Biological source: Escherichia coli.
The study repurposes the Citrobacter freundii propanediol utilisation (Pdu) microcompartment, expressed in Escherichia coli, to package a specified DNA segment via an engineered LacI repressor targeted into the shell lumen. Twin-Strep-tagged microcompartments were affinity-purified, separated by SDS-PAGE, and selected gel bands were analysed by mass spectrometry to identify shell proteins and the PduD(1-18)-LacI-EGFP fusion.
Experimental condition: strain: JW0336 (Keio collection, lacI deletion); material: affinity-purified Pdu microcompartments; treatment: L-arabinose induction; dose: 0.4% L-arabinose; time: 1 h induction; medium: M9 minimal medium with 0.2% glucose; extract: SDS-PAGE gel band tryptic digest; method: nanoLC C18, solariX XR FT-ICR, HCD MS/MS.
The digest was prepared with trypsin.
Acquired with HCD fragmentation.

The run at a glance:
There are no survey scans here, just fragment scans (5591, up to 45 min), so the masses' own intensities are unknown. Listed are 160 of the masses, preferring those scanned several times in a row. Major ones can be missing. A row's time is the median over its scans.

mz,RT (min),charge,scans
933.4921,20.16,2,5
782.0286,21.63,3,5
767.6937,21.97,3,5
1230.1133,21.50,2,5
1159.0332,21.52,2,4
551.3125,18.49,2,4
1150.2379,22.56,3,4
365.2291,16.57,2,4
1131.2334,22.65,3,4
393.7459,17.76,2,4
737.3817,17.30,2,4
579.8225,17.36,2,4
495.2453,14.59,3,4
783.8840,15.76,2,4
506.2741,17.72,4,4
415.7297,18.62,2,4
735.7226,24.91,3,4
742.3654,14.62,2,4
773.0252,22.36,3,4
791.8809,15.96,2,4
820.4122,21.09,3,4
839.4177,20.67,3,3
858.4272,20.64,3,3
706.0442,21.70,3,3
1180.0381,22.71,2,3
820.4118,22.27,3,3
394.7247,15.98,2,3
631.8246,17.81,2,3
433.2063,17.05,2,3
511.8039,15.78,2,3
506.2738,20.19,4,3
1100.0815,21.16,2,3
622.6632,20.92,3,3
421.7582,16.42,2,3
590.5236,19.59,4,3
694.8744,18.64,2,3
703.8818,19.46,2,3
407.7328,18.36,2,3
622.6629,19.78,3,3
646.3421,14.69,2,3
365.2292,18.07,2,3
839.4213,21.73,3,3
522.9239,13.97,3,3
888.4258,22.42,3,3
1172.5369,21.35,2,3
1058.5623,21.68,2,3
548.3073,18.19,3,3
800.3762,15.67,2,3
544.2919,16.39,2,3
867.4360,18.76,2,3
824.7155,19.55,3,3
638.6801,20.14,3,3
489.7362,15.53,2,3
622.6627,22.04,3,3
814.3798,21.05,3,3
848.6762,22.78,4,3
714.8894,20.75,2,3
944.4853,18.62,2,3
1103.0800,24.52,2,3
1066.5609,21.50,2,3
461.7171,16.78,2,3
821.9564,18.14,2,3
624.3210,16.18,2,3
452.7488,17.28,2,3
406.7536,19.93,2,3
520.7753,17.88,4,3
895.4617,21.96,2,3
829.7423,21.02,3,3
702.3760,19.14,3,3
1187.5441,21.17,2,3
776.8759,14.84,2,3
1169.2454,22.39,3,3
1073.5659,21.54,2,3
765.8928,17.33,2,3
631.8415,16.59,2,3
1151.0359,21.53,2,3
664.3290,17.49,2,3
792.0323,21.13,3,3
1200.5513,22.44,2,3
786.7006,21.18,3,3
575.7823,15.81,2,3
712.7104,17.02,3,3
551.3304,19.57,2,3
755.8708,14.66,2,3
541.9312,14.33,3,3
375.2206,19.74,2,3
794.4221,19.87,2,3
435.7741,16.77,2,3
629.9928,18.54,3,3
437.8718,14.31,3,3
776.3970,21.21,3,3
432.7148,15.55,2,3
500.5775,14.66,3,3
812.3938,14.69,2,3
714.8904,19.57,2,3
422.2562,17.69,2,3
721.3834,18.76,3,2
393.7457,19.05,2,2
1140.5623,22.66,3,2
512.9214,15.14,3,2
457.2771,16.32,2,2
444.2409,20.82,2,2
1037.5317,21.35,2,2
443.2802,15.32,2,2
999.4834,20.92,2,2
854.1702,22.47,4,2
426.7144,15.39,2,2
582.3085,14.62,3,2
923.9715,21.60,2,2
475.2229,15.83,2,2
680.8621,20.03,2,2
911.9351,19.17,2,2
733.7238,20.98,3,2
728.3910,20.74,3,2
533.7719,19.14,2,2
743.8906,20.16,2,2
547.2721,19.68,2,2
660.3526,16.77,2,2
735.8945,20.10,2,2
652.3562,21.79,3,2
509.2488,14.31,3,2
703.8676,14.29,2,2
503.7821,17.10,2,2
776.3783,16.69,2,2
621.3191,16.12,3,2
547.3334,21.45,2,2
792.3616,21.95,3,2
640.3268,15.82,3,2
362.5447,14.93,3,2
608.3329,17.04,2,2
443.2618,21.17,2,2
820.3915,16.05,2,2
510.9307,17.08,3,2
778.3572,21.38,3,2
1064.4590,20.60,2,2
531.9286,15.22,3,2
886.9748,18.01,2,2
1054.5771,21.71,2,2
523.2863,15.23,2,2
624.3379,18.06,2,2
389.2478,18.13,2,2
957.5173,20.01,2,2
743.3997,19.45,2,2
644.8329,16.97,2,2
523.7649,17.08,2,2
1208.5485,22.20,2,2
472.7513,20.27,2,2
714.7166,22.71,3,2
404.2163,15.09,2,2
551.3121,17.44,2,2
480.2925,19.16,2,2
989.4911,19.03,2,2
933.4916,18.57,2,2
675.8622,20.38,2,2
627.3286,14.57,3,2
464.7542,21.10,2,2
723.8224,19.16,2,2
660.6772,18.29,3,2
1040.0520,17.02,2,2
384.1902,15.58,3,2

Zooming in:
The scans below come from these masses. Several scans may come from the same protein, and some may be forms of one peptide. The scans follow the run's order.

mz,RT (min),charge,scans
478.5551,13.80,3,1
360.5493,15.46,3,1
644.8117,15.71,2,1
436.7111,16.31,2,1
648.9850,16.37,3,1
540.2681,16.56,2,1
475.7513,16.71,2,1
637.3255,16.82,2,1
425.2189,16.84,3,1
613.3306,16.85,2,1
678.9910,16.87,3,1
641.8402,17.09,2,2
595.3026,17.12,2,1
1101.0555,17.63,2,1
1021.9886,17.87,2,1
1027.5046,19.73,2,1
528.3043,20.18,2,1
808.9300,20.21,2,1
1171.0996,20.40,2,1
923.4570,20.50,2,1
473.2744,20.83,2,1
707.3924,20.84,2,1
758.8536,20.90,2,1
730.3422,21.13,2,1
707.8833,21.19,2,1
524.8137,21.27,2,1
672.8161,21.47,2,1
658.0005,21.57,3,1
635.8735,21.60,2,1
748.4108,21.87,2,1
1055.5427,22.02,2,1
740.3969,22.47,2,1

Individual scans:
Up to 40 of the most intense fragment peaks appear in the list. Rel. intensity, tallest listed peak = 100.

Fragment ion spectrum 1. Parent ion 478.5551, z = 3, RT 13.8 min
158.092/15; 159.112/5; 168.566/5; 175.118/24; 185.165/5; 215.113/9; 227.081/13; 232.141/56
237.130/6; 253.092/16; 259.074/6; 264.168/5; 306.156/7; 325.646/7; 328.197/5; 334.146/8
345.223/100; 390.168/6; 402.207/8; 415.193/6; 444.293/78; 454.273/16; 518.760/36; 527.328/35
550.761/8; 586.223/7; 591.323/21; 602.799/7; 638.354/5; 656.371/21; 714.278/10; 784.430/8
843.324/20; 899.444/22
Rank 1: M[Oxidation]SVHDQEM[Oxidation]VIGR
Posterior probability: 99%
Source protein: Dye-decolorizing peroxidase YfeX (yfeX, P76536)
Peak annotations:
- 158.09: y(1)-NH3
- 175.12: y(1)
- 215.11: y(2)-NH3
- 232.14: y(2)
- 253.09: internal-HD
- 328.20: y(3)-NH3
- 334.15: b(3)
- 345.22: y(3)
- 444.29: y(4)
- 518.76: y(9)-CH4SO++
- 527.33: y(5)-CH4SO
- 550.76: y(9)++
- 586.22: b(5)
- 591.32: y(5)
- 656.37: y(6)-CH4SO
- 714.28: b(6)
- 784.43: y(7)-CH4SO
- 843.32: b(7)

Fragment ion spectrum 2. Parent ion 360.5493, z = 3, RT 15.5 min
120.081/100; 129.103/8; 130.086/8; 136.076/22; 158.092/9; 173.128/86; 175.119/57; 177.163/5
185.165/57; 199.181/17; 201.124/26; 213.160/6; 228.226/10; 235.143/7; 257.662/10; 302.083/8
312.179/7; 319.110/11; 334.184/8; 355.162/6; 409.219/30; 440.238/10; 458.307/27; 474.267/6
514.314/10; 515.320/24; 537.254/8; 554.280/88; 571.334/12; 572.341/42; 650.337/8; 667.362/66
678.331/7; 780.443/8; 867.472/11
Rank 1: VISLINQHR
Posterior probability: 99%
Source protein: Uracil-DNA glycosylase (ung, Q8X444)
Peak annotations:
- 158.09: y(1)-NH3
- 173.13: internal-IS-CO
- 175.12: y(1)
- 185.17: a(2)
- 201.12: internal-IS
- 213.16: b(2)
- 312.18: y(2)
- 334.18: y(5)++
- 440.24: y(3)
- 537.25: y(4)-NH3
- 554.28: y(4)
- 650.34: y(5)-NH3
- 667.36: y(5)
- 780.44: y(6)
- 867.47: y(7)

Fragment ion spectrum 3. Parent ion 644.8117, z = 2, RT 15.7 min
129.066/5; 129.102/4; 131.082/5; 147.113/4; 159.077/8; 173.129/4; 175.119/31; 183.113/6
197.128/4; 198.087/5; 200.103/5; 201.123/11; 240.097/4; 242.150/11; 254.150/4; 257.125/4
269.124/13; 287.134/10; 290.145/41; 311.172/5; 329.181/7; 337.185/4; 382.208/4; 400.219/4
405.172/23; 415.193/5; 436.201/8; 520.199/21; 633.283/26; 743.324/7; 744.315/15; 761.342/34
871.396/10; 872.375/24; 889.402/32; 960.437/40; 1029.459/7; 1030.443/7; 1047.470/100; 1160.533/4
Rank 1: GAISAQQLDDDR
Posterior probability: 99%
Source protein: Uncharacterized protein YhiI (yhiI, P37626)
Peak annotations:
- 129.07: b(2)
- 131.08: internal-SA-CO
- 159.08: internal-SA
- 173.13: internal-IS-CO
- 175.12: y(1)
- 183.11: internal-IS-H2O
- 200.10: internal-AQ
- 201.12: internal-IS
- 242.15: b(3)
- 257.13: internal-QQ
- 269.12: internal-SAQ-H2O
- 287.13: internal-SAQ
- 290.15: y(2)
- 311.17: b(4)-H2O
- 329.18: b(4)
- 382.21: b(5)-H2O
- 400.22: b(5)
- 405.17: y(3)
- 415.19: internal-SAQQ
- 436.20: y(7)-H2O++
- 520.20: y(4)
- 633.28: y(5)
- 743.32: y(6)-H2O
- 744.32: y(6)-NH3
- 761.34: y(6)
- 871.40: y(7)-H2O
- 872.38: y(7)-NH3
- 889.40: y(7)
- 960.44: y(8)
- 1029.46: y(9)-H2O
- 1030.44: y(9)-NH3
- 1047.47: y(9)

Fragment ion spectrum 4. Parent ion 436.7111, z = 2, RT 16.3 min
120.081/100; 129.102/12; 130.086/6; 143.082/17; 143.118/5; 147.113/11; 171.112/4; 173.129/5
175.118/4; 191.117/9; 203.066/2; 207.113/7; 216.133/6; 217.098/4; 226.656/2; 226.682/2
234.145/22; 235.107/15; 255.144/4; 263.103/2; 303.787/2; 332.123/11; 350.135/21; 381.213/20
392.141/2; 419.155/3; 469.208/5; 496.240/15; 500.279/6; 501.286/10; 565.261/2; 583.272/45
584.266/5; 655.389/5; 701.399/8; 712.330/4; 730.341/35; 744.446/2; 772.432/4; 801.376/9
Rank 1: AAFSDFSK
Posterior probability: 99%
Source protein: Outer membrane protein assembly factor BamD (bamD, P0AC04)
Peak annotations:
- 120.08: immonium F
- 129.10: y(1)-H2O
- 130.09: y(1)-NH3
- 143.08: b(2)
- 147.11: y(1)
- 203.07: internal-SD
- 207.11: internal-FS-CO
- 216.13: y(2)-H2O
- 217.10: internal-FS-H2O
- 234.15: y(2)
- 235.11: internal-FS
- 263.10: internal-DF
- 332.12: internal-FSD-H2O
- 350.14: internal-FSD
- 381.21: y(3)
- 496.24: y(4)
- 565.26: y(5)-H2O
- 583.27: y(5)
- 712.33: y(6)-H2O
- 730.34: y(6)
- 801.38: y(7)

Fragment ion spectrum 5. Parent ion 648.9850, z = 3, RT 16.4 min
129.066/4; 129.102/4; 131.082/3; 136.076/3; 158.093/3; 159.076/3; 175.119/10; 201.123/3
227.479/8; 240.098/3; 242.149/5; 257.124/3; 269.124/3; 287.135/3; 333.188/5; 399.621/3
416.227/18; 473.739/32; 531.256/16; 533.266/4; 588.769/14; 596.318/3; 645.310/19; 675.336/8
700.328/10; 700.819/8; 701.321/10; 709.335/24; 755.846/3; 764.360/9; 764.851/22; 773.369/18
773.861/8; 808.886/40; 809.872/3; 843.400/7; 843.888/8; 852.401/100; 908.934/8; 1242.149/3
Against scan 3, the neutral mass is about 656.32 Da heavier. The peaks in common include scan 3's b(2), b(3) and y(1).
Rank 1: GAISAQQLDDDRAAAESAR
Posterior probability: 99%
Source protein: Uncharacterized protein YhiI (yhiI, P37626)
Peak annotations:
- 129.07: b(2)
- 131.08: internal-SA-CO
- 158.09: y(1)-NH3
- 159.08: internal-SA
- 175.12: y(1)
- 201.12: internal-IS
- 242.15: b(3)
- 257.12: internal-QQ
- 269.12: internal-SAQ-H2O
- 287.14: internal-SAQ
- 333.19: y(3)
- 416.23: y(8)++
- 473.74: y(9)++
- 531.26: y(10)++
- 533.27: y(5)
- 588.77: y(11)++
- 645.31: y(12)++
- 675.34: y(7)
- 700.33: y(13)-H2O++
- 700.82: y(13)-NH3++
- 701.32: y(13)-NH3++ 13C
- 709.34: y(13)++
- 764.36: y(14)-H2O++
- 764.85: y(14)-NH3++
- 773.37: y(14)++
- 808.89: y(15)++
- 843.40: y(16)-H2O++
- 843.89: y(16)-NH3++
- 852.40: y(16)++
- 908.93: y(17)++

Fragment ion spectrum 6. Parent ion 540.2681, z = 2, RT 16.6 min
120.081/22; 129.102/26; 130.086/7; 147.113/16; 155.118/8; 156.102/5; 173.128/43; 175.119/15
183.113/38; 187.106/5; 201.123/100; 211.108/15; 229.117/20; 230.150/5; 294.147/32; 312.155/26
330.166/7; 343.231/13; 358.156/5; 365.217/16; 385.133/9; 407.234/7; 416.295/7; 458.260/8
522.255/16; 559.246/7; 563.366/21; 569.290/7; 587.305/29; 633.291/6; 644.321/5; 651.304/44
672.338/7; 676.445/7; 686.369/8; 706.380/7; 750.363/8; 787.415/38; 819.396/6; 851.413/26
Rank 1: EVTVEDLM[Oxidation]K
Posterior probability: 99%
Source protein: Pyruvate formate-lyase 1-activating enzyme (pflA, P0A9N6)
Peak annotations:
- 129.10: y(1)-H2O
- 130.09: y(1)-NH3
- 147.11: y(1)
- 201.12: a(2)
- 211.11: b(2)-H2O
- 229.12: b(2)
- 230.15: y(2)-CH4SO
- 294.15: y(2)
- 312.16: b(3)-H2O
- 330.17: b(3)
- 343.23: y(3)-CH4SO
- 407.23: y(3)
- 458.26: y(4)-CH4SO
- 522.26: y(4)
- 587.31: y(5)-CH4SO
- 633.29: y(5)-H2O
- 651.30: y(5)
- 686.37: y(6)-CH4SO
- 750.36: y(6)
- 787.42: y(7)-CH4SO
- 851.41: y(7)

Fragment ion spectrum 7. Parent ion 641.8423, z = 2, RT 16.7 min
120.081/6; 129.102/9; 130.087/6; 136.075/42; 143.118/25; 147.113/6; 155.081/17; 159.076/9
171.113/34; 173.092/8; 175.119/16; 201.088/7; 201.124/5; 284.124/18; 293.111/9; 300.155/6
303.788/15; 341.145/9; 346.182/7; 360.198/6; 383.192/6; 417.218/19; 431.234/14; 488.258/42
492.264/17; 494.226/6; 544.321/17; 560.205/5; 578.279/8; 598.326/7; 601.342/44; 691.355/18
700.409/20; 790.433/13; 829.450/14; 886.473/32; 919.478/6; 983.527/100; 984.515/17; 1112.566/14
Rank 1: unassigned

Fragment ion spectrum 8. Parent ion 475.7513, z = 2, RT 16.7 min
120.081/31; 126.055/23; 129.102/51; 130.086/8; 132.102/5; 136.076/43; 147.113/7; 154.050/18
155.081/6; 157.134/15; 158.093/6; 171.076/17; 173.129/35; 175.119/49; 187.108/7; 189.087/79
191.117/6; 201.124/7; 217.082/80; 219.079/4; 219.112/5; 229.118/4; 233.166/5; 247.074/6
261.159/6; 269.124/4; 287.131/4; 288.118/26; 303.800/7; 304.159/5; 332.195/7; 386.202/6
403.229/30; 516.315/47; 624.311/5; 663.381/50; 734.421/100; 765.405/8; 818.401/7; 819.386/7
Rank 1: SEAFIVER
Posterior probability: 99%
Source protein: Glutamate racemase (murI, P63633)
Peak annotations:
- 120.08: immonium F
- 158.09: y(1)-NH3
- 175.12: y(1)
- 189.09: a(2)
- 191.12: internal-AF-CO
- 201.12: internal-VE-CO
- 217.08: b(2)
- 219.11: internal-AF
- 229.12: internal-VE
- 233.17: internal-FI-CO
- 261.16: internal-FI
- 287.13: y(2)-NH3
- 288.12: b(3)
- 304.16: y(2)
- 332.20: y(5)++
- 386.20: y(3)-NH3
- 403.23: y(3)
- 516.32: y(4)
- 663.38: y(5)
- 734.42: y(6)

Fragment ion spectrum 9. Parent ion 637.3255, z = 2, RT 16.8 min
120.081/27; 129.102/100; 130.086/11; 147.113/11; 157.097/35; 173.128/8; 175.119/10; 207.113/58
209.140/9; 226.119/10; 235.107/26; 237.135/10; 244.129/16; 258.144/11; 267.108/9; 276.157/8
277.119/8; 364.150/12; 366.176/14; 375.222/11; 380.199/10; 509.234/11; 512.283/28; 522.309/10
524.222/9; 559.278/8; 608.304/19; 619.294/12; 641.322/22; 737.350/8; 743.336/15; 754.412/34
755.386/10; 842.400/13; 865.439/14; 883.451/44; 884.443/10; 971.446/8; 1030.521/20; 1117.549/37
Rank 1: GVSFEIEHVEK
Posterior probability: 99%
Source protein: Stringent starvation protein A (sspA, P0ACA5)
Peak annotations:
- 120.08: immonium F
- 129.10: a(2)
- 130.09: y(1)-NH3
- 147.11: y(1)
- 157.10: b(2)
- 207.11: internal-SF-CO
- 209.14: internal-HV-CO
- 226.12: b(3)-H2O
- 235.11: internal-SF
- 237.14: internal-HV
- 244.13: b(3)
- 258.14: y(2)-H2O
- 267.11: internal-EH
- 276.16: y(2)
- 277.12: internal-FE
- 364.15: internal-SFE
- 366.18: internal-EHV
- 375.22: y(3)
- 509.23: internal-EIEH
- 512.28: y(4)
- 559.28: y(9)++
- 641.32: y(5)
- 754.41: y(6)
- 865.44: y(7)-H2O
- 883.45: y(7)
- 1030.52: y(8)
- 1117.55: y(9)

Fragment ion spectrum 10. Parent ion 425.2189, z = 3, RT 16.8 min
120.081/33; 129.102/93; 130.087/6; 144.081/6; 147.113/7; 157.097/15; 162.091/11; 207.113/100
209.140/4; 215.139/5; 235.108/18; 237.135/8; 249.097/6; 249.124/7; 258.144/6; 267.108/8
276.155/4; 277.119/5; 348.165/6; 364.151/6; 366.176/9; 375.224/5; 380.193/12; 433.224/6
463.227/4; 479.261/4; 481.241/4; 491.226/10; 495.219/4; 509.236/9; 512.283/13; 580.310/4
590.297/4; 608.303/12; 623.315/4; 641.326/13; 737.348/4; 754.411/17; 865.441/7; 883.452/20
The same neutral mass as scan 9, at another charge and at about the same time. Recurring here: that scan's b(2), y(1), y(2), y(3), y(4), y(5), y(6) and y(7).
Rank 1: GVSFEIEHVEK
Posterior probability: 99%
Source protein: Stringent starvation protein A (sspA, P0ACA5)
Peak annotations:
- 120.08: immonium F
- 129.10: a(2)
- 130.09: y(1)-NH3
- 147.11: y(1)
- 157.10: b(2)
- 207.11: internal-SF-CO
- 209.14: internal-HV-CO
- 235.11: internal-SF
- 237.14: internal-HV
- 249.10: internal-EH-H2O
- 249.12: internal-FE-CO
- 258.14: y(2)-H2O
- 267.11: internal-EH
- 276.16: y(2)
- 277.12: internal-FE
- 348.17: internal-EHV-H2O
- 364.15: internal-SFE
- 366.18: internal-EHV
- 375.22: y(3)
- 380.19: internal-IEH
- 433.22: y(7)-H2O++
- 479.26: internal-IEHV
- 495.22: internal-EHVE
- 509.24: internal-EIEH
- 512.28: y(4)
- 623.32: y(5)-H2O
- 641.33: y(5)
- 754.41: y(6)
- 865.44: y(7)-H2O
- 883.45: y(7)

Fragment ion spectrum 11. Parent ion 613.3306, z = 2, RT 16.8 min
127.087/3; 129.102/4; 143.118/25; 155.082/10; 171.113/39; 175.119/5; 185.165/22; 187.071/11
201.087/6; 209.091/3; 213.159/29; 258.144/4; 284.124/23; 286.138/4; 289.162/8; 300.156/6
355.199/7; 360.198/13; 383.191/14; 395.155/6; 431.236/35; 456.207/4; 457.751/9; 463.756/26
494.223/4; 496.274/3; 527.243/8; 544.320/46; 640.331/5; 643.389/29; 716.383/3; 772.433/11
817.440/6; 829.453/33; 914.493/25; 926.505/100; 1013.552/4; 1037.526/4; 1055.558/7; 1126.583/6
Rank 1: VAEPGEVLAAGGR
Posterior probability: 99%
Source protein: Uncharacterized protein YhiI (yhiI, P37626)
Peak annotations:
- 127.09: internal-PG-CO
- 143.12: a(2)
- 155.08: internal-PG
- 171.11: b(2)
- 175.12: y(1)
- 185.17: internal-VL-CO
- 187.07: internal-GE
- 201.09: internal-AE
- 213.16: internal-VL
- 284.12: internal-EPG
- 286.14: internal-GEV
- 289.16: y(3)
- 300.16: b(3)
- 360.20: y(4)
- 383.19: internal-PGEV
- 431.24: y(5)
- 463.76: y(10)++
- 496.27: internal-PGEVL
- 544.32: y(6)
- 643.39: y(7)
- 772.43: y(8)
- 829.45: y(9)
- 926.51: y(10)
- 1126.58: y(12)

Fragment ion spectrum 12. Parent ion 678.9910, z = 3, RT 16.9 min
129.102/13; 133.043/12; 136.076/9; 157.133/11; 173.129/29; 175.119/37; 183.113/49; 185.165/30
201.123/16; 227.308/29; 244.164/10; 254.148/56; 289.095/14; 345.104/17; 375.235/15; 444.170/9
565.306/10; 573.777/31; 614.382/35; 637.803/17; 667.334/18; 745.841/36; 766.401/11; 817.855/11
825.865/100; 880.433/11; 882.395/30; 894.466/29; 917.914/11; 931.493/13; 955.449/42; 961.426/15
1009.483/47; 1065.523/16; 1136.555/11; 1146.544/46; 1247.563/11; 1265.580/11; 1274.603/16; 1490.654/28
Rank 1: LSALC[Carbamidomethyl]SEGAHDQVYETVR
Posterior probability: 99%
Source protein: Fatty acid metabolism regulator protein (fadR, P0A8V8)
Peak annotations:
- 133.04: immonium C(cam)
- 136.08: immonium Y
- 173.13: a(2)
- 175.12: y(1)
- 183.11: b(2)-H2O
- 201.12: b(2)
- 244.16: a(3)
- 254.15: b(3)-H2O
- 375.24: y(3)
- 573.78: y(9)++
- 637.80: y(11)++
- 667.33: y(5)
- 745.84: y(13)++
- 766.40: y(6)
- 825.87: y(14)++
- 882.40: y(15)++
- 894.47: y(7)
- 917.91: y(16)++
- 961.43: y(17)++
- 1009.48: y(8)
- 1146.54: y(9)
- 1274.60: y(11)
- 1490.65: y(13)

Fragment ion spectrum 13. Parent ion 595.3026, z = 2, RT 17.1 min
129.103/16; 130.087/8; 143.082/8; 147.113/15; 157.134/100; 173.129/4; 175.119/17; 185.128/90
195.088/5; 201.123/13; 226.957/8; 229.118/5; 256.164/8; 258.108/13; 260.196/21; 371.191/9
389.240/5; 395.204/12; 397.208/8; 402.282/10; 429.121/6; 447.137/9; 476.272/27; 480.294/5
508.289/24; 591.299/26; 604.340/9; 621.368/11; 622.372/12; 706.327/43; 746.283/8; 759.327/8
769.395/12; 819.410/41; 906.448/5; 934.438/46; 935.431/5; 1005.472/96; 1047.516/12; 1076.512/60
Rank 1: IAADIDDSELK
Posterior probability: 99%
Source protein: Uncharacterized protein YhiI (yhiI, P37626)
Peak annotations:
- 129.10: y(1)-H2O
- 130.09: y(1)-NH3
- 143.08: internal-AA
- 147.11: y(1)
- 157.13: a(2)
- 185.13: b(2)
- 201.12: internal-DI-CO
- 229.12: internal-DI
- 256.16: b(3)
- 258.11: internal-AAD
- 260.20: y(2)
- 371.19: b(4)
- 389.24: y(3)
- 447.14: internal-DDSE
- 476.27: y(4)
- 591.30: y(5)
- 706.33: y(6)
- 819.41: y(7)
- 934.44: y(8)
- 1005.47: y(9)
- 1076.51: y(10)

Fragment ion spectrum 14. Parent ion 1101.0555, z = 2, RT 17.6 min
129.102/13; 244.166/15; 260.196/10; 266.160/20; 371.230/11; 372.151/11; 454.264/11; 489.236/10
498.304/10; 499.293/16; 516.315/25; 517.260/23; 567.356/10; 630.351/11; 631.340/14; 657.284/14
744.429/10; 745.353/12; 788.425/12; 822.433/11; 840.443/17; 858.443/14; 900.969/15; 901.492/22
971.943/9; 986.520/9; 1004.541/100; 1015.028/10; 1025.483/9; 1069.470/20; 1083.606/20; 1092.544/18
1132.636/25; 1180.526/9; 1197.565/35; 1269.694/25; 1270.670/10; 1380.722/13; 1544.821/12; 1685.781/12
Rank 1: GDIDANAFQHKPYLDQQLK
Posterior probability: 99%
Source protein: D-methionine-binding lipoprotein MetQ (metQ, P28635)
Peak annotations:
- 129.10: y(1)-H2O
- 260.20: y(2)
- 266.16: internal-HK
- 371.23: y(3)-NH3
- 372.15: internal-DQQ
- 489.24: internal-PYLD
- 498.30: y(4)-H2O
- 516.32: y(4)
- 631.34: y(5)
- 657.28: b(7)
- 744.43: y(6)
- 745.35: internal-PYLDQQ
- 900.97: y(15)++
- 1004.54: y(8)
- 1015.03: y(17)++
- 1069.47: b(10)
- 1092.54: parent-NH3++
- 1132.64: y(9)
- 1197.57: b(11)
- 1269.69: y(10)
- 1380.72: y(11)-NH3
- 1544.82: y(12)
- 1685.78: b(15)

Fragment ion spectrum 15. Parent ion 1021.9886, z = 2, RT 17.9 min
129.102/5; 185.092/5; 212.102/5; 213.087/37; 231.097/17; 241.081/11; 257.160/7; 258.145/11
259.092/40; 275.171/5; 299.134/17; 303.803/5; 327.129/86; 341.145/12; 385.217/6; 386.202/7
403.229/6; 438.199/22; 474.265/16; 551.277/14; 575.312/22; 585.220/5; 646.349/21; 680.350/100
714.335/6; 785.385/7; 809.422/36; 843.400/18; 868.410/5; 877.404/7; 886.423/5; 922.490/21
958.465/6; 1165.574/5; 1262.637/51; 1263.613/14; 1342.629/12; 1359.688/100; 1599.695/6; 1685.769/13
Rank 1: EEVPDNPPNEIYATAQQK
Posterior probability: 99%
Source protein: Outer membrane protein assembly factor BamD (bamD, P0AC04)
Peak annotations:
- 129.10: y(1)-H2O
- 185.09: internal-PD-CO
- 212.10: internal-NP
- 213.09: internal-PD
- 231.10: a(2)
- 241.08: b(2)-H2O
- 257.16: y(2)-H2O
- 258.15: y(2)-NH3
- 259.09: b(2)
- 275.17: y(2)
- 327.13: internal-PDN
- 341.15: internal-PNE
- 385.22: y(3)-H2O
- 386.20: y(3)-NH3
- 403.23: y(3)
- 438.20: internal-PPNE
- 474.27: y(4)
- 551.28: internal-PPNEI
- 575.31: y(5)
- 646.35: y(6)
- 680.35: y(12)++
- 809.42: y(7)
- 843.40: y(15)++
- 922.49: y(8)
- 1165.57: y(10)
- 1262.64: y(11)
- 1359.69: y(12)

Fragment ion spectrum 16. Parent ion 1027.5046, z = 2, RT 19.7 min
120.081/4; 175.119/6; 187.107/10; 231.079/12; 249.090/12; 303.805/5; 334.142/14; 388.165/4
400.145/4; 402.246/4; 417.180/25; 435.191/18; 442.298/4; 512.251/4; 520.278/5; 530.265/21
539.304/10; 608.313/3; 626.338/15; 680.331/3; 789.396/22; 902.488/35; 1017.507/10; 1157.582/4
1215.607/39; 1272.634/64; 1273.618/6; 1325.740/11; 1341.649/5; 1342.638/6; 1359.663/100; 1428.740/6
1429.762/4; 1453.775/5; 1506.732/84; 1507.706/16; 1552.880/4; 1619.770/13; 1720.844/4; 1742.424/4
Rank 1: SVM[Oxidation]TLFSGPTDIYSHQVR
Posterior probability: 99%
Source protein: Stringent starvation protein A (sspA, P0ACA5)
Peak annotations:
- 120.08: immonium F
- 175.12: y(1)
- 187.11: b(2)
- 231.08: internal-M[Oxidation]T-H2O
- 249.09: internal-M[Oxidation]T
- 334.14: b(3)
- 402.25: y(3)
- 417.18: b(4)-H2O
- 435.19: b(4)
- 530.27: b(5)-H2O
- 539.30: y(4)
- 608.31: y(10)++
- 626.34: y(5)
- 680.33: y(12)++
- 789.40: y(6)
- 902.49: y(7)
- 1017.51: y(8)
- 1215.61: y(10)
- 1272.63: y(11)
- 1341.65: y(12)-H2O
- 1342.64: y(12)-NH3
- 1359.66: y(12)
- 1506.73: y(13)
- 1720.84: y(15)

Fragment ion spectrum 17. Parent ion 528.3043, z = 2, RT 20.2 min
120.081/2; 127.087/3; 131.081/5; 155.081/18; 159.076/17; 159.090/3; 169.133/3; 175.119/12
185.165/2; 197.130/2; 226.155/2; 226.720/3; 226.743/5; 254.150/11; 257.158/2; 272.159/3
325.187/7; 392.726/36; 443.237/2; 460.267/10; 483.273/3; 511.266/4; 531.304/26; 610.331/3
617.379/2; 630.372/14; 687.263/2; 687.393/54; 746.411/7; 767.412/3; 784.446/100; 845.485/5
Rank 1: TGLPGVAWVR
Posterior probability: 99%
Source protein: Uncharacterized protein YhiI (yhiI, P37626)
Peak annotations:
- 127.09: internal-PG-CO
- 131.08: a(2)
- 155.08: internal-PG
- 159.08: b(2)
- 159.09: immonium W
- 175.12: y(1)
- 254.15: b(3)-H2O
- 257.16: y(2)-NH3
- 272.16: b(3)
- 325.19: internal-GLPG
- 392.73: y(7)++
- 443.24: y(3)-NH3
- 460.27: y(3)
- 511.27: internal-PGVAW
- 531.30: y(4)
- 610.33: internal-PGVAWV
- 630.37: y(5)
- 687.39: y(6)
- 767.41: y(7)-NH3
- 784.45: y(7)

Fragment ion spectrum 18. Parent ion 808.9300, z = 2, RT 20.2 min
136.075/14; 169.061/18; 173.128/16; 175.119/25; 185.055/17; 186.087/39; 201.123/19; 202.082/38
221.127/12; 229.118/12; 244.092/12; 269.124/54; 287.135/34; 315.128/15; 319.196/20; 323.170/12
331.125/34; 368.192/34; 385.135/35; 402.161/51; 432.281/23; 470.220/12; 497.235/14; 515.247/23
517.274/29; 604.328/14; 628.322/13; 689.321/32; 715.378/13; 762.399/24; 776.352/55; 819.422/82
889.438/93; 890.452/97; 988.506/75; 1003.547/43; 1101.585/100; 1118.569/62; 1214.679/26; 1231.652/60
Rank 1: GQTVLDLAGGTGDLTAK
Posterior probability: 99%
Source protein: Ubiquinone/menaquinone biosynthesis C-methyltransferase UbiE (ubiE, P0A888)
Peak annotations:
- 169.06: b(2)-NH3
- 186.09: b(2)
- 201.12: y(2)-NH3
- 229.12: internal-LD
- 269.12: b(3)-H2O
- 287.14: b(3)
- 319.20: y(3)
- 331.13: internal-GTGD
- 368.19: b(4)-H2O
- 432.28: y(4)
- 604.33: y(6)
- 762.40: y(8)
- 819.42: y(9)
- 890.45: y(10)
- 1003.55: y(11)
- 1118.57: y(12)
- 1231.65: y(13)

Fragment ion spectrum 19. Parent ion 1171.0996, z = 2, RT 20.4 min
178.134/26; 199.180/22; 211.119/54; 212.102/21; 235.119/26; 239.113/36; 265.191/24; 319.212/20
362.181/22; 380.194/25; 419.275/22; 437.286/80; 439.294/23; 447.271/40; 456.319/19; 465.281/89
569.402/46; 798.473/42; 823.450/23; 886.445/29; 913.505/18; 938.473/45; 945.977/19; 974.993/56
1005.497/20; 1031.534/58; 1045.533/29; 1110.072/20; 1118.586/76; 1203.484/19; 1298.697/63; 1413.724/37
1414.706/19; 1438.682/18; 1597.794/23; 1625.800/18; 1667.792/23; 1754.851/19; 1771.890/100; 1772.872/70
Rank 1: no peptide assigned

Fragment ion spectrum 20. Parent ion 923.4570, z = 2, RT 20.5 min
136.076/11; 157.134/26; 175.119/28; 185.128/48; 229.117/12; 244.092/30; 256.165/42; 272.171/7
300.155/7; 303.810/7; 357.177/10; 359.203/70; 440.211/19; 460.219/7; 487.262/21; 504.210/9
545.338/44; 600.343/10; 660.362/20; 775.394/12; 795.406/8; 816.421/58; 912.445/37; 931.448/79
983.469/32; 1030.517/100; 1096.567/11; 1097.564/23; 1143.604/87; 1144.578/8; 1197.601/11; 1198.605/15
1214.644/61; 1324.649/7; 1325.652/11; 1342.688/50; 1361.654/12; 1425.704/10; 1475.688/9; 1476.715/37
Rank 1: GADLM[Oxidation]QALVDSELQPSR
Posterior probability: 99%
Source protein: Tyrosine--tRNA ligase (tyrS, P0AGK0)
Peak annotations:
- 157.13: internal-AL-CO
- 175.12: y(1)
- 185.13: internal-AL
- 229.12: internal-DL
- 244.09: b(3)
- 300.16: internal-ADL
- 357.18: b(4)
- 359.20: y(3)
- 440.21: b(5)-CH4SO
- 460.22: internal-LM[Oxidation]QA
- 487.26: y(4)
- 504.21: b(5)
- 600.34: y(5)
- 816.42: y(7)
- 931.45: y(8)
- 1030.52: y(9)
- 1143.60: y(10)
- 1197.60: y(11)-NH3
- 1198.61: y(11)-NH3 13C
- 1214.64: y(11)
- 1342.69: y(12)

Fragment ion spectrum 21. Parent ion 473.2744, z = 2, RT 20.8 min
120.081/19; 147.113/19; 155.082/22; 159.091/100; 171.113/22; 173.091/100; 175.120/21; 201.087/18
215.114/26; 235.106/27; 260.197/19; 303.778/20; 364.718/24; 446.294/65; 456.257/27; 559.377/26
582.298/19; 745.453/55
Rank 1: AEWLSVLK
Posterior probability: 98%
Source protein: UPF0294 protein YafD (yafD, P0A8U4)
Peak annotations:
- 147.11: y(1)
- 159.09: immonium W
- 173.09: a(2)
- 201.09: b(2)
- 260.20: y(2)
- 364.72: y(6)-NH3++
- 446.29: y(4)
- 559.38: y(5)
- 745.45: y(6)

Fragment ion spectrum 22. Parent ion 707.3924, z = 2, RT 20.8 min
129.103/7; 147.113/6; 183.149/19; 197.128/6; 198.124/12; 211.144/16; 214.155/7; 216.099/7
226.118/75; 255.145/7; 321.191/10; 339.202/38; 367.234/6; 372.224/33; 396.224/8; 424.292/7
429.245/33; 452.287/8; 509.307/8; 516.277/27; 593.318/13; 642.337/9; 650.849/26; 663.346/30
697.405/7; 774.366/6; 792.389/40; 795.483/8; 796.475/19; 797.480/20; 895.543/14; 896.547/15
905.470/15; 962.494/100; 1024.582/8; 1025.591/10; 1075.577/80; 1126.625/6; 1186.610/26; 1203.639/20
Rank 1: LPQLGIEFSGPGAK
Posterior probability: 99%
Source protein: Stringent starvation protein A (sspA, P0ACA5)
Peak annotations:
- 129.10: y(1)-H2O
- 147.11: y(1)
- 183.15: a(2)
- 198.12: internal-PQ-CO
- 211.14: b(2)
- 226.12: internal-PQ
- 321.19: b(3)-H2O
- 339.20: b(3)
- 372.22: y(4)
- 396.22: internal-PQLG
- 424.29: a(4)
- 429.25: y(5)
- 452.29: b(4)
- 509.31: b(5)
- 516.28: y(6)
- 593.32: y(12)-H2O++
- 642.34: y(13)-NH3++
- 650.85: y(13)++
- 663.35: y(7)
- 792.39: y(8)
- 905.47: y(9)
- 962.49: y(10)
- 1075.58: y(11)
- 1186.61: y(12)-NH3
- 1203.64: y(12)

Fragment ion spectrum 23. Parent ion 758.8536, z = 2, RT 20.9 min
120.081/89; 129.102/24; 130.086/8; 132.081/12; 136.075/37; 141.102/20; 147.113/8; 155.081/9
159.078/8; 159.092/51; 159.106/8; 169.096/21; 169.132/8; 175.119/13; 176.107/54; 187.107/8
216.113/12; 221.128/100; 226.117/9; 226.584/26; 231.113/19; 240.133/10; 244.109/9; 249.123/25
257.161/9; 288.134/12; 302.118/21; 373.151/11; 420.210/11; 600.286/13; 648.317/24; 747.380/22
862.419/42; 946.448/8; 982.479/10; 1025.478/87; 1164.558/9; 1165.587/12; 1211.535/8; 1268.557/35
Rank 1: FTGWYDVDLSE[Carbamidomethyl]K
Posterior probability: 65%
Alternative assignments: FTGWYDVD[Carbamidomethyl]LSEK (prob. 5%); none of these (prob. 30%)
Source protein: 2,3-bisphosphoglycerate-dependent phosphoglycerate mutase (gpmA, P62709), if the peptide is right
Peak annotations under the best match:
- 120.08: immonium F
- 129.10: y(1)-H2O
- 130.09: y(1)-NH3
- 136.08: immonium Y
- 147.11: y(1)
- 159.09: immonium W
- 216.11: internal-GW-CO
- 221.13: a(2)
- 231.11: b(2)-H2O
- 244.11: internal-GW
- 249.12: b(2)
- 288.13: b(3)-H2O
- 420.21: y(3)
- 648.32: y(5)
- 747.38: y(6)
- 862.42: y(7)
- 1025.48: y(8)
- 1211.54: y(9)
- 1268.56: y(10)

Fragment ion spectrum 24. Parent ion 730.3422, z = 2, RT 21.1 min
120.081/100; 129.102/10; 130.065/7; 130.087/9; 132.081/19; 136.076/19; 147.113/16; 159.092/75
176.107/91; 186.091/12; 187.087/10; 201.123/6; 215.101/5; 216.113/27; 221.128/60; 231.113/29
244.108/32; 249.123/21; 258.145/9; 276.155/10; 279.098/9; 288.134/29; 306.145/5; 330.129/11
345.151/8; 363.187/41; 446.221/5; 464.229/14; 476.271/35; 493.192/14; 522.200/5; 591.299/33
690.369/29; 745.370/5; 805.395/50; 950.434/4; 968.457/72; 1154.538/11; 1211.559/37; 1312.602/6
Rank 1: FTGWYDVDLSEK
Posterior probability: 99%
Source protein: 2,3-bisphosphoglycerate-dependent phosphoglycerate mutase (gpmA, P62709)
Peak annotations:
- 120.08: immonium F
- 129.10: y(1)-H2O
- 130.09: y(1)-NH3
- 136.08: immonium Y
- 147.11: y(1)
- 159.09: immonium W
- 201.12: internal-LS
- 215.10: internal-DV
- 216.11: internal-GW-CO
- 221.13: a(2)
- 231.11: b(2)-H2O
- 244.11: internal-GW
- 249.12: b(2)
- 258.15: y(2)-H2O
- 276.16: y(2)
- 279.10: internal-YD
- 288.13: b(3)-H2O
- 306.15: b(3)
- 330.13: internal-DVD
- 363.19: y(3)
- 476.27: y(4)
- 493.19: internal-YDVD
- 522.20: internal-GWYD
- 591.30: y(5)
- 690.37: y(6)
- 805.40: y(7)
- 968.46: y(8)
- 1154.54: y(9)
- 1211.56: y(10)
- 1312.60: y(11)

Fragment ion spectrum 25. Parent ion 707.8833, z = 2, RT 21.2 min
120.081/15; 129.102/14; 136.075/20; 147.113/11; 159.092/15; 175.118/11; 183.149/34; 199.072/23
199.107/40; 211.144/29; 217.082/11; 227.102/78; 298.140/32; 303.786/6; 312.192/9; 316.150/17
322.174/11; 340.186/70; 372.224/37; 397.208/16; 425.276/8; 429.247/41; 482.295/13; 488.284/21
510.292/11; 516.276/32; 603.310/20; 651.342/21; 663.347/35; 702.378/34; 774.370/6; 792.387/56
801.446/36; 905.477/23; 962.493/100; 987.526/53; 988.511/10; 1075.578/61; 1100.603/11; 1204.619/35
Compared with scan 22, the neutral mass is about 0.98 Da heavier. The peaks in common include that scan's y(4), y(5), y(6), y(7), y(8), y(9), y(10) and y(11). Shifted by that mass, divided by the ion's charge: scan 22's b(3) to 340.19, b(5) to 510.29, y(12) to 1204.62, y(13)++ to 651.34.
Rank 1: LPQ[Deamidated]LGIEFSGPGAK
Posterior probability: 99%
Source protein: Stringent starvation protein A (sspA, P0ACA5)
Peak annotations:
- 120.08: immonium F
- 129.10: y(1)-H2O
- 147.11: y(1)
- 183.15: a(2)
- 199.11: internal-PQ[Deamidated]-CO
- 211.14: b(2)
- 227.10: internal-PQ[Deamidated]
- 312.19: a(3)
- 322.17: b(3)-H2O
- 340.19: b(3)
- 372.22: y(4)
- 397.21: internal-PQ[Deamidated]LG
- 429.25: y(5)
- 482.30: a(5)
- 510.29: b(5)
- 516.28: y(6)
- 651.34: y(13)++
- 663.35: y(7)
- 774.37: y(8)-H2O
- 792.39: y(8)
- 905.48: y(9)
- 962.49: y(10)
- 1075.58: y(11)
- 1204.62: y(12)

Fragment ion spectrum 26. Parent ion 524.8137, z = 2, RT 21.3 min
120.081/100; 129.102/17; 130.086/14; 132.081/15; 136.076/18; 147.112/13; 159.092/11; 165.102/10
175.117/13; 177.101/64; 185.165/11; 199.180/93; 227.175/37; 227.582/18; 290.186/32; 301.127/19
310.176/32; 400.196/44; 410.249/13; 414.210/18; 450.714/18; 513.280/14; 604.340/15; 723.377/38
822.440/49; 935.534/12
Rank 1: ILVWNIYK
Posterior probability: 99%
Source protein: UPF0294 protein YafD (yafD, P0A8U4)
Peak annotations:
- 129.10: y(1)-H2O
- 130.09: y(1)-NH3
- 136.08: immonium Y
- 147.11: y(1)
- 159.09: immonium W
- 199.18: a(2)
- 227.18: b(2)
- 301.13: internal-WN
- 310.18: y(2)
- 400.20: internal-VWN
- 414.21: internal-WNI
- 513.28: internal-LVWN
- 723.38: y(5)
- 822.44: y(6)
- 935.53: y(7)

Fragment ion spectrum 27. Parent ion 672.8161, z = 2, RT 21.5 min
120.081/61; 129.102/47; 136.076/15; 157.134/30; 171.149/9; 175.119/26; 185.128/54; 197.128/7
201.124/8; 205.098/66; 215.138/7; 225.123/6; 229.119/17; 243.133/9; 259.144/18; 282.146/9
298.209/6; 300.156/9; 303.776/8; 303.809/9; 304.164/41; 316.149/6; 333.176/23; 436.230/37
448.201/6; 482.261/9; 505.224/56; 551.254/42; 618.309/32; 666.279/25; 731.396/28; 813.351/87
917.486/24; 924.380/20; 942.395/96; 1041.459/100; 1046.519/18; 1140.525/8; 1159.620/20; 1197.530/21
Rank 1: FGVVEFDDNFR
Posterior probability: 99%
Source protein: Glucose-1-phosphate thymidylyltransferase 2 (rffH, P61887)
Peak annotations:
- 120.08: immonium F
- 175.12: y(1)
- 201.12: internal-VE-CO
- 205.10: b(2)
- 229.12: internal-VE
- 304.16: b(3)
- 436.23: y(3)
- 551.25: y(4)
- 666.28: y(5)
- 813.35: y(6)
- 924.38: y(7)-H2O
- 942.40: y(7)
- 1041.46: y(8)
- 1140.53: y(9)
- 1197.53: y(10)

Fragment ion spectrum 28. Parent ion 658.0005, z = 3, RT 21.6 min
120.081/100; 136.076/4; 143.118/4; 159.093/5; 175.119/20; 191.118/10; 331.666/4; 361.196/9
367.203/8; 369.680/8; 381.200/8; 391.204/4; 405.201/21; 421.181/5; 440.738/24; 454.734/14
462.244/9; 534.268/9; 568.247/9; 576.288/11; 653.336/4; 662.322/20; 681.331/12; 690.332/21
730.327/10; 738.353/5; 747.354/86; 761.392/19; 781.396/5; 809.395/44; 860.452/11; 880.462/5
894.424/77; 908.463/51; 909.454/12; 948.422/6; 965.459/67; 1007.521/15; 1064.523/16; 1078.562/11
Rank 1: FPDAHLGAVVAFGNNTWR
Posterior probability: 99%
Source protein: Dye-decolorizing peroxidase YfeX (yfeX, P76536)
Peak annotations:
- 120.08: immonium F
- 159.09: immonium W
- 175.12: y(1)
- 361.20: y(2)
- 369.68: b(7)++
- 405.20: b(8)++
- 421.18: internal-PDAH
- 454.73: b(9)++
- 462.24: y(3)
- 534.27: internal-PDAHL
- 568.25: b(5)
- 576.29: y(4)
- 653.34: a(6)
- 681.33: b(6)
- 690.33: y(5)
- 730.33: y(6)-NH3
- 738.35: b(7)
- 747.35: y(6)
- 781.40: a(8)
- 809.40: b(8)
- 880.46: a(9)
- 894.42: y(7)
- 908.46: b(9)
- 948.42: y(8)-NH3
- 965.46: y(8)
- 1007.52: b(10)
- 1064.52: y(9)
- 1078.56: b(11)

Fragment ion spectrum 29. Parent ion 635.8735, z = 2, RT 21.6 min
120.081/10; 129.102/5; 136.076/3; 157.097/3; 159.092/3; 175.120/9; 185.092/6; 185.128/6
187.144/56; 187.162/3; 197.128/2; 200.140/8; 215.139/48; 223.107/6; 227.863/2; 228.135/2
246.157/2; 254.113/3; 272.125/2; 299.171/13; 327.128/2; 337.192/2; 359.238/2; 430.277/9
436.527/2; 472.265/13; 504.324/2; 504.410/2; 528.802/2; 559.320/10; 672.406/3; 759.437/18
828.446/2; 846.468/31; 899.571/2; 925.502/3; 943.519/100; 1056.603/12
Rank 1: TLLPSSIEALAR
Posterior probability: 99%
Source protein: Pyridoxal phosphate phosphatase YbhA (ybhA, P21829)
Peak annotations:
- 157.10: internal-PS-CO
- 175.12: y(1)
- 185.09: internal-PS
- 185.13: internal-AL
- 187.14: a(2)
- 197.13: b(2)-H2O
- 215.14: b(2)
- 246.16: y(2)
- 254.11: internal-PSS-H2O
- 272.13: internal-PSS
- 359.24: y(3)
- 430.28: y(4)
- 472.27: y(9)++
- 528.80: y(10)++
- 559.32: y(5)
- 672.41: y(6)
- 759.44: y(7)
- 846.47: y(8)
- 925.50: y(9)-H2O
- 943.52: y(9)
- 1056.60: y(10)

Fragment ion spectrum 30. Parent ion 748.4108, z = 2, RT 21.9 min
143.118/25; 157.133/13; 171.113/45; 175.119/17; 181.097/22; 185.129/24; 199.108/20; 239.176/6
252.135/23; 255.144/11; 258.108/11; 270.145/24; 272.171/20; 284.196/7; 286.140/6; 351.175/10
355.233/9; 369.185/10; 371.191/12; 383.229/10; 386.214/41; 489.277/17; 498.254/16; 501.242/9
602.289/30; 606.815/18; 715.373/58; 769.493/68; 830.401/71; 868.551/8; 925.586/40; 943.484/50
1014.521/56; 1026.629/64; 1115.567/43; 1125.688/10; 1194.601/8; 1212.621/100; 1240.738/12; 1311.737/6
Rank 1: GLLPTALDITDNPR
Posterior probability: 99%
Source protein: Lipoprotein 28 (nlpA, Q8XC50)
Peak annotations:
- 143.12: a(2)
- 157.13: internal-AL-CO
- 171.11: b(2)
- 175.12: y(1)
- 181.10: internal-PT-H2O
- 185.13: internal-AL
- 199.11: internal-PT
- 252.14: internal-PTA-H2O
- 255.14: y(2)-NH3
- 270.15: internal-PTA
- 272.17: y(2)
- 284.20: b(3)
- 369.19: y(3)-NH3
- 383.23: internal-LPTA
- 386.21: y(3)
- 498.25: internal-PTALD
- 501.24: y(4)
- 602.29: y(5)
- 606.82: y(11)++
- 715.37: y(6)
- 830.40: y(7)
- 943.48: y(8)
- 1014.52: y(9)
- 1115.57: y(10)
- 1194.60: y(11)-H2O
- 1212.62: y(11)

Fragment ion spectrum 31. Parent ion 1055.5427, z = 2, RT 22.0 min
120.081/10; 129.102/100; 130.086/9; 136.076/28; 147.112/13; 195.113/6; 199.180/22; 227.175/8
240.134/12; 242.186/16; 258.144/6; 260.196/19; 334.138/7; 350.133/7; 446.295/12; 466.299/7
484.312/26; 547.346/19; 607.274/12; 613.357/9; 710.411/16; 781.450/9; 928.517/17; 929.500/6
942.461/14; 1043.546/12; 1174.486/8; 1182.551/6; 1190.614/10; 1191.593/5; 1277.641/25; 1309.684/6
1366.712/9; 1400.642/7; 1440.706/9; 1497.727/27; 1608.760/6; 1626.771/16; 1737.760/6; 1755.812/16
Rank 1: LLKEEGYSFDFAYTSVLK
Posterior probability: 99%
Source protein: 2,3-bisphosphoglycerate-dependent phosphoglycerate mutase (gpmA, P62709)
Peak annotations:
- 120.08: immonium F
- 129.10: y(1)-H2O
- 130.09: y(1)-NH3
- 136.08: immonium Y
- 147.11: y(1)
- 199.18: a(2)
- 227.18: b(2)
- 240.13: internal-KE-H2O
- 242.19: y(2)-H2O
- 258.14: internal-KE
- 260.20: y(2)
- 334.14: internal-DFA
- 350.13: internal-EGY
- 446.30: y(4)
- 466.30: b(4)-H2O
- 484.31: b(4)
- 547.35: y(5)
- 613.36: b(5)
- 710.41: y(6)
- 781.45: y(7)
- 928.52: y(8)
- 942.46: y(16)++
- 1043.55: y(9)
- 1182.55: b(10)
- 1190.61: y(10)
- 1277.64: y(11)
- 1440.71: y(12)
- 1497.73: y(13)
- 1608.76: y(14)-H2O
- 1626.77: y(14)
- 1755.81: y(15)

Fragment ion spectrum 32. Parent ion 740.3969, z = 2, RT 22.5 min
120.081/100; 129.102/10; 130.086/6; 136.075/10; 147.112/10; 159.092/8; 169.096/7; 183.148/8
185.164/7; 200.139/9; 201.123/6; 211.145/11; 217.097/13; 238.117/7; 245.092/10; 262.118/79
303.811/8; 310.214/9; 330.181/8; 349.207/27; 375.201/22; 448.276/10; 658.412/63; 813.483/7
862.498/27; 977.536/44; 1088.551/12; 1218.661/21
Rank 1: FNLQDGFPLVTTK
Posterior probability: 99%
Source protein: Thymidylate synthase (thyA, P0A886)
Peak annotations:
- 120.08: immonium F
- 129.10: y(1)-H2O
- 130.09: y(1)-NH3
- 147.11: y(1)
- 183.15: internal-PL-CO
- 201.12: internal-VT
- 211.15: internal-PL
- 245.09: b(2)-NH3
- 262.12: b(2)
- 310.21: internal-PLV
- 349.21: y(3)
- 375.20: b(3)
- 448.28: y(4)
- 658.41: y(6)
- 862.50: y(8)
- 977.54: y(9)
- 1088.55: y(10)-NH3
- 1218.66: y(11)

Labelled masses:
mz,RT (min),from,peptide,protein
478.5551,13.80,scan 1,M[Oxidation]SVHDQEM[Oxidation]VIGR,yfeX
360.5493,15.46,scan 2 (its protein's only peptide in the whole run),VISLINQHR,ung (rests on one peptide)
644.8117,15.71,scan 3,GAISAQQLDDDR,yhiI
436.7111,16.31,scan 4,AAFSDFSK,bamD
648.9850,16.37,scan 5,GAISAQQLDDDRAAAESAR,yhiI
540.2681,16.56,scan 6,EVTVEDLM[Oxidation]K,pflA
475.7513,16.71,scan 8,SEAFIVER,murI
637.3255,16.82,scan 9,GVSFEIEHVEK,sspA
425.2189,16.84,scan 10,GVSFEIEHVEK,sspA
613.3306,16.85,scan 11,VAEPGEVLAAGGR,yhiI
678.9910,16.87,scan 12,LSALC[Carbamidomethyl]SEGAHDQVYETVR,fadR
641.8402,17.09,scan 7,not assigned,-
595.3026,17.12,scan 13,IAADIDDSELK,yhiI
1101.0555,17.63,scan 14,GDIDANAFQHKPYLDQQLK,metQ
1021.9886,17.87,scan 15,EEVPDNPPNEIYATAQQK,bamD
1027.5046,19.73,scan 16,SVM[Oxidation]TLFSGPTDIYSHQVR,sspA
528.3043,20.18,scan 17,TGLPGVAWVR,yhiI
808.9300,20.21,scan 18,GQTVLDLAGGTGDLTAK,ubiE
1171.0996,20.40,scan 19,not assigned,-
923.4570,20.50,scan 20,GADLM[Oxidation]QALVDSELQPSR,tyrS
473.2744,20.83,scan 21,AEWLSVLK,yafD
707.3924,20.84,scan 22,LPQLGIEFSGPGAK,sspA
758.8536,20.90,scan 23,FTGWYDVDLSE[Carbamidomethyl]K (uncertain),"gpmA, if the peptide is right"
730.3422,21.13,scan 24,FTGWYDVDLSEK,gpmA
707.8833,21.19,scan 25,LPQ[Deamidated]LGIEFSGPGAK,sspA
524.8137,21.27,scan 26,ILVWNIYK,yafD
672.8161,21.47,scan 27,FGVVEFDDNFR,rffH
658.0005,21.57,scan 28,FPDAHLGAVVAFGNNTWR,yfeX
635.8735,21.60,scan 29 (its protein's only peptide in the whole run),TLLPSSIEALAR,ybhA (rests on one peptide)
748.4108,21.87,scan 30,GLLPTALDITDNPR,nlpA
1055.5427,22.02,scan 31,LLKEEGYSFDFAYTSVLK,gpmA
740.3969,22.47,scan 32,FNLQDGFPLVTTK,thyA

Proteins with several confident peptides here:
- Scans 1 and 28: 2 peptides of Dye-decolorizing peroxidase YfeX (yfeX, P76536). These scans cover residues 48-65 and 186-197 of its 299 residues.
- Scans 3, 5, 11, 13 and 17: 5 peptides of Uncharacterized protein YhiI (yhiI, P37626). These scans cover residues 146-164, 205-215, 226-238 and 329-338 of its 355 residues.
- Scans 4 and 15: 2 peptides of Outer membrane protein assembly factor BamD (bamD, P0AC04). These scans cover residues 25-42 and 142-149 of its 245 residues.
- Scans 9, 10, 16, 22 and 25: 3 peptides of Stringent starvation protein A (sspA, P0ACA5). These scans cover residues 9-26, 33-43 and 168-181 of its 212 residues.
- Scans 21 and 26: 2 peptides of UPF0294 protein YafD (yafD, P0A8U4). These scans cover residues 46-53 and 57-64 of its 266 residues.
- Scans 24 and 31: 2 peptides of 2,3-bisphosphoglycerate-dependent phosphoglycerate mutase (gpmA, P62709). These scans cover residues 22-33 and 44-61 of its 250 residues. Scan 23 may belong here too.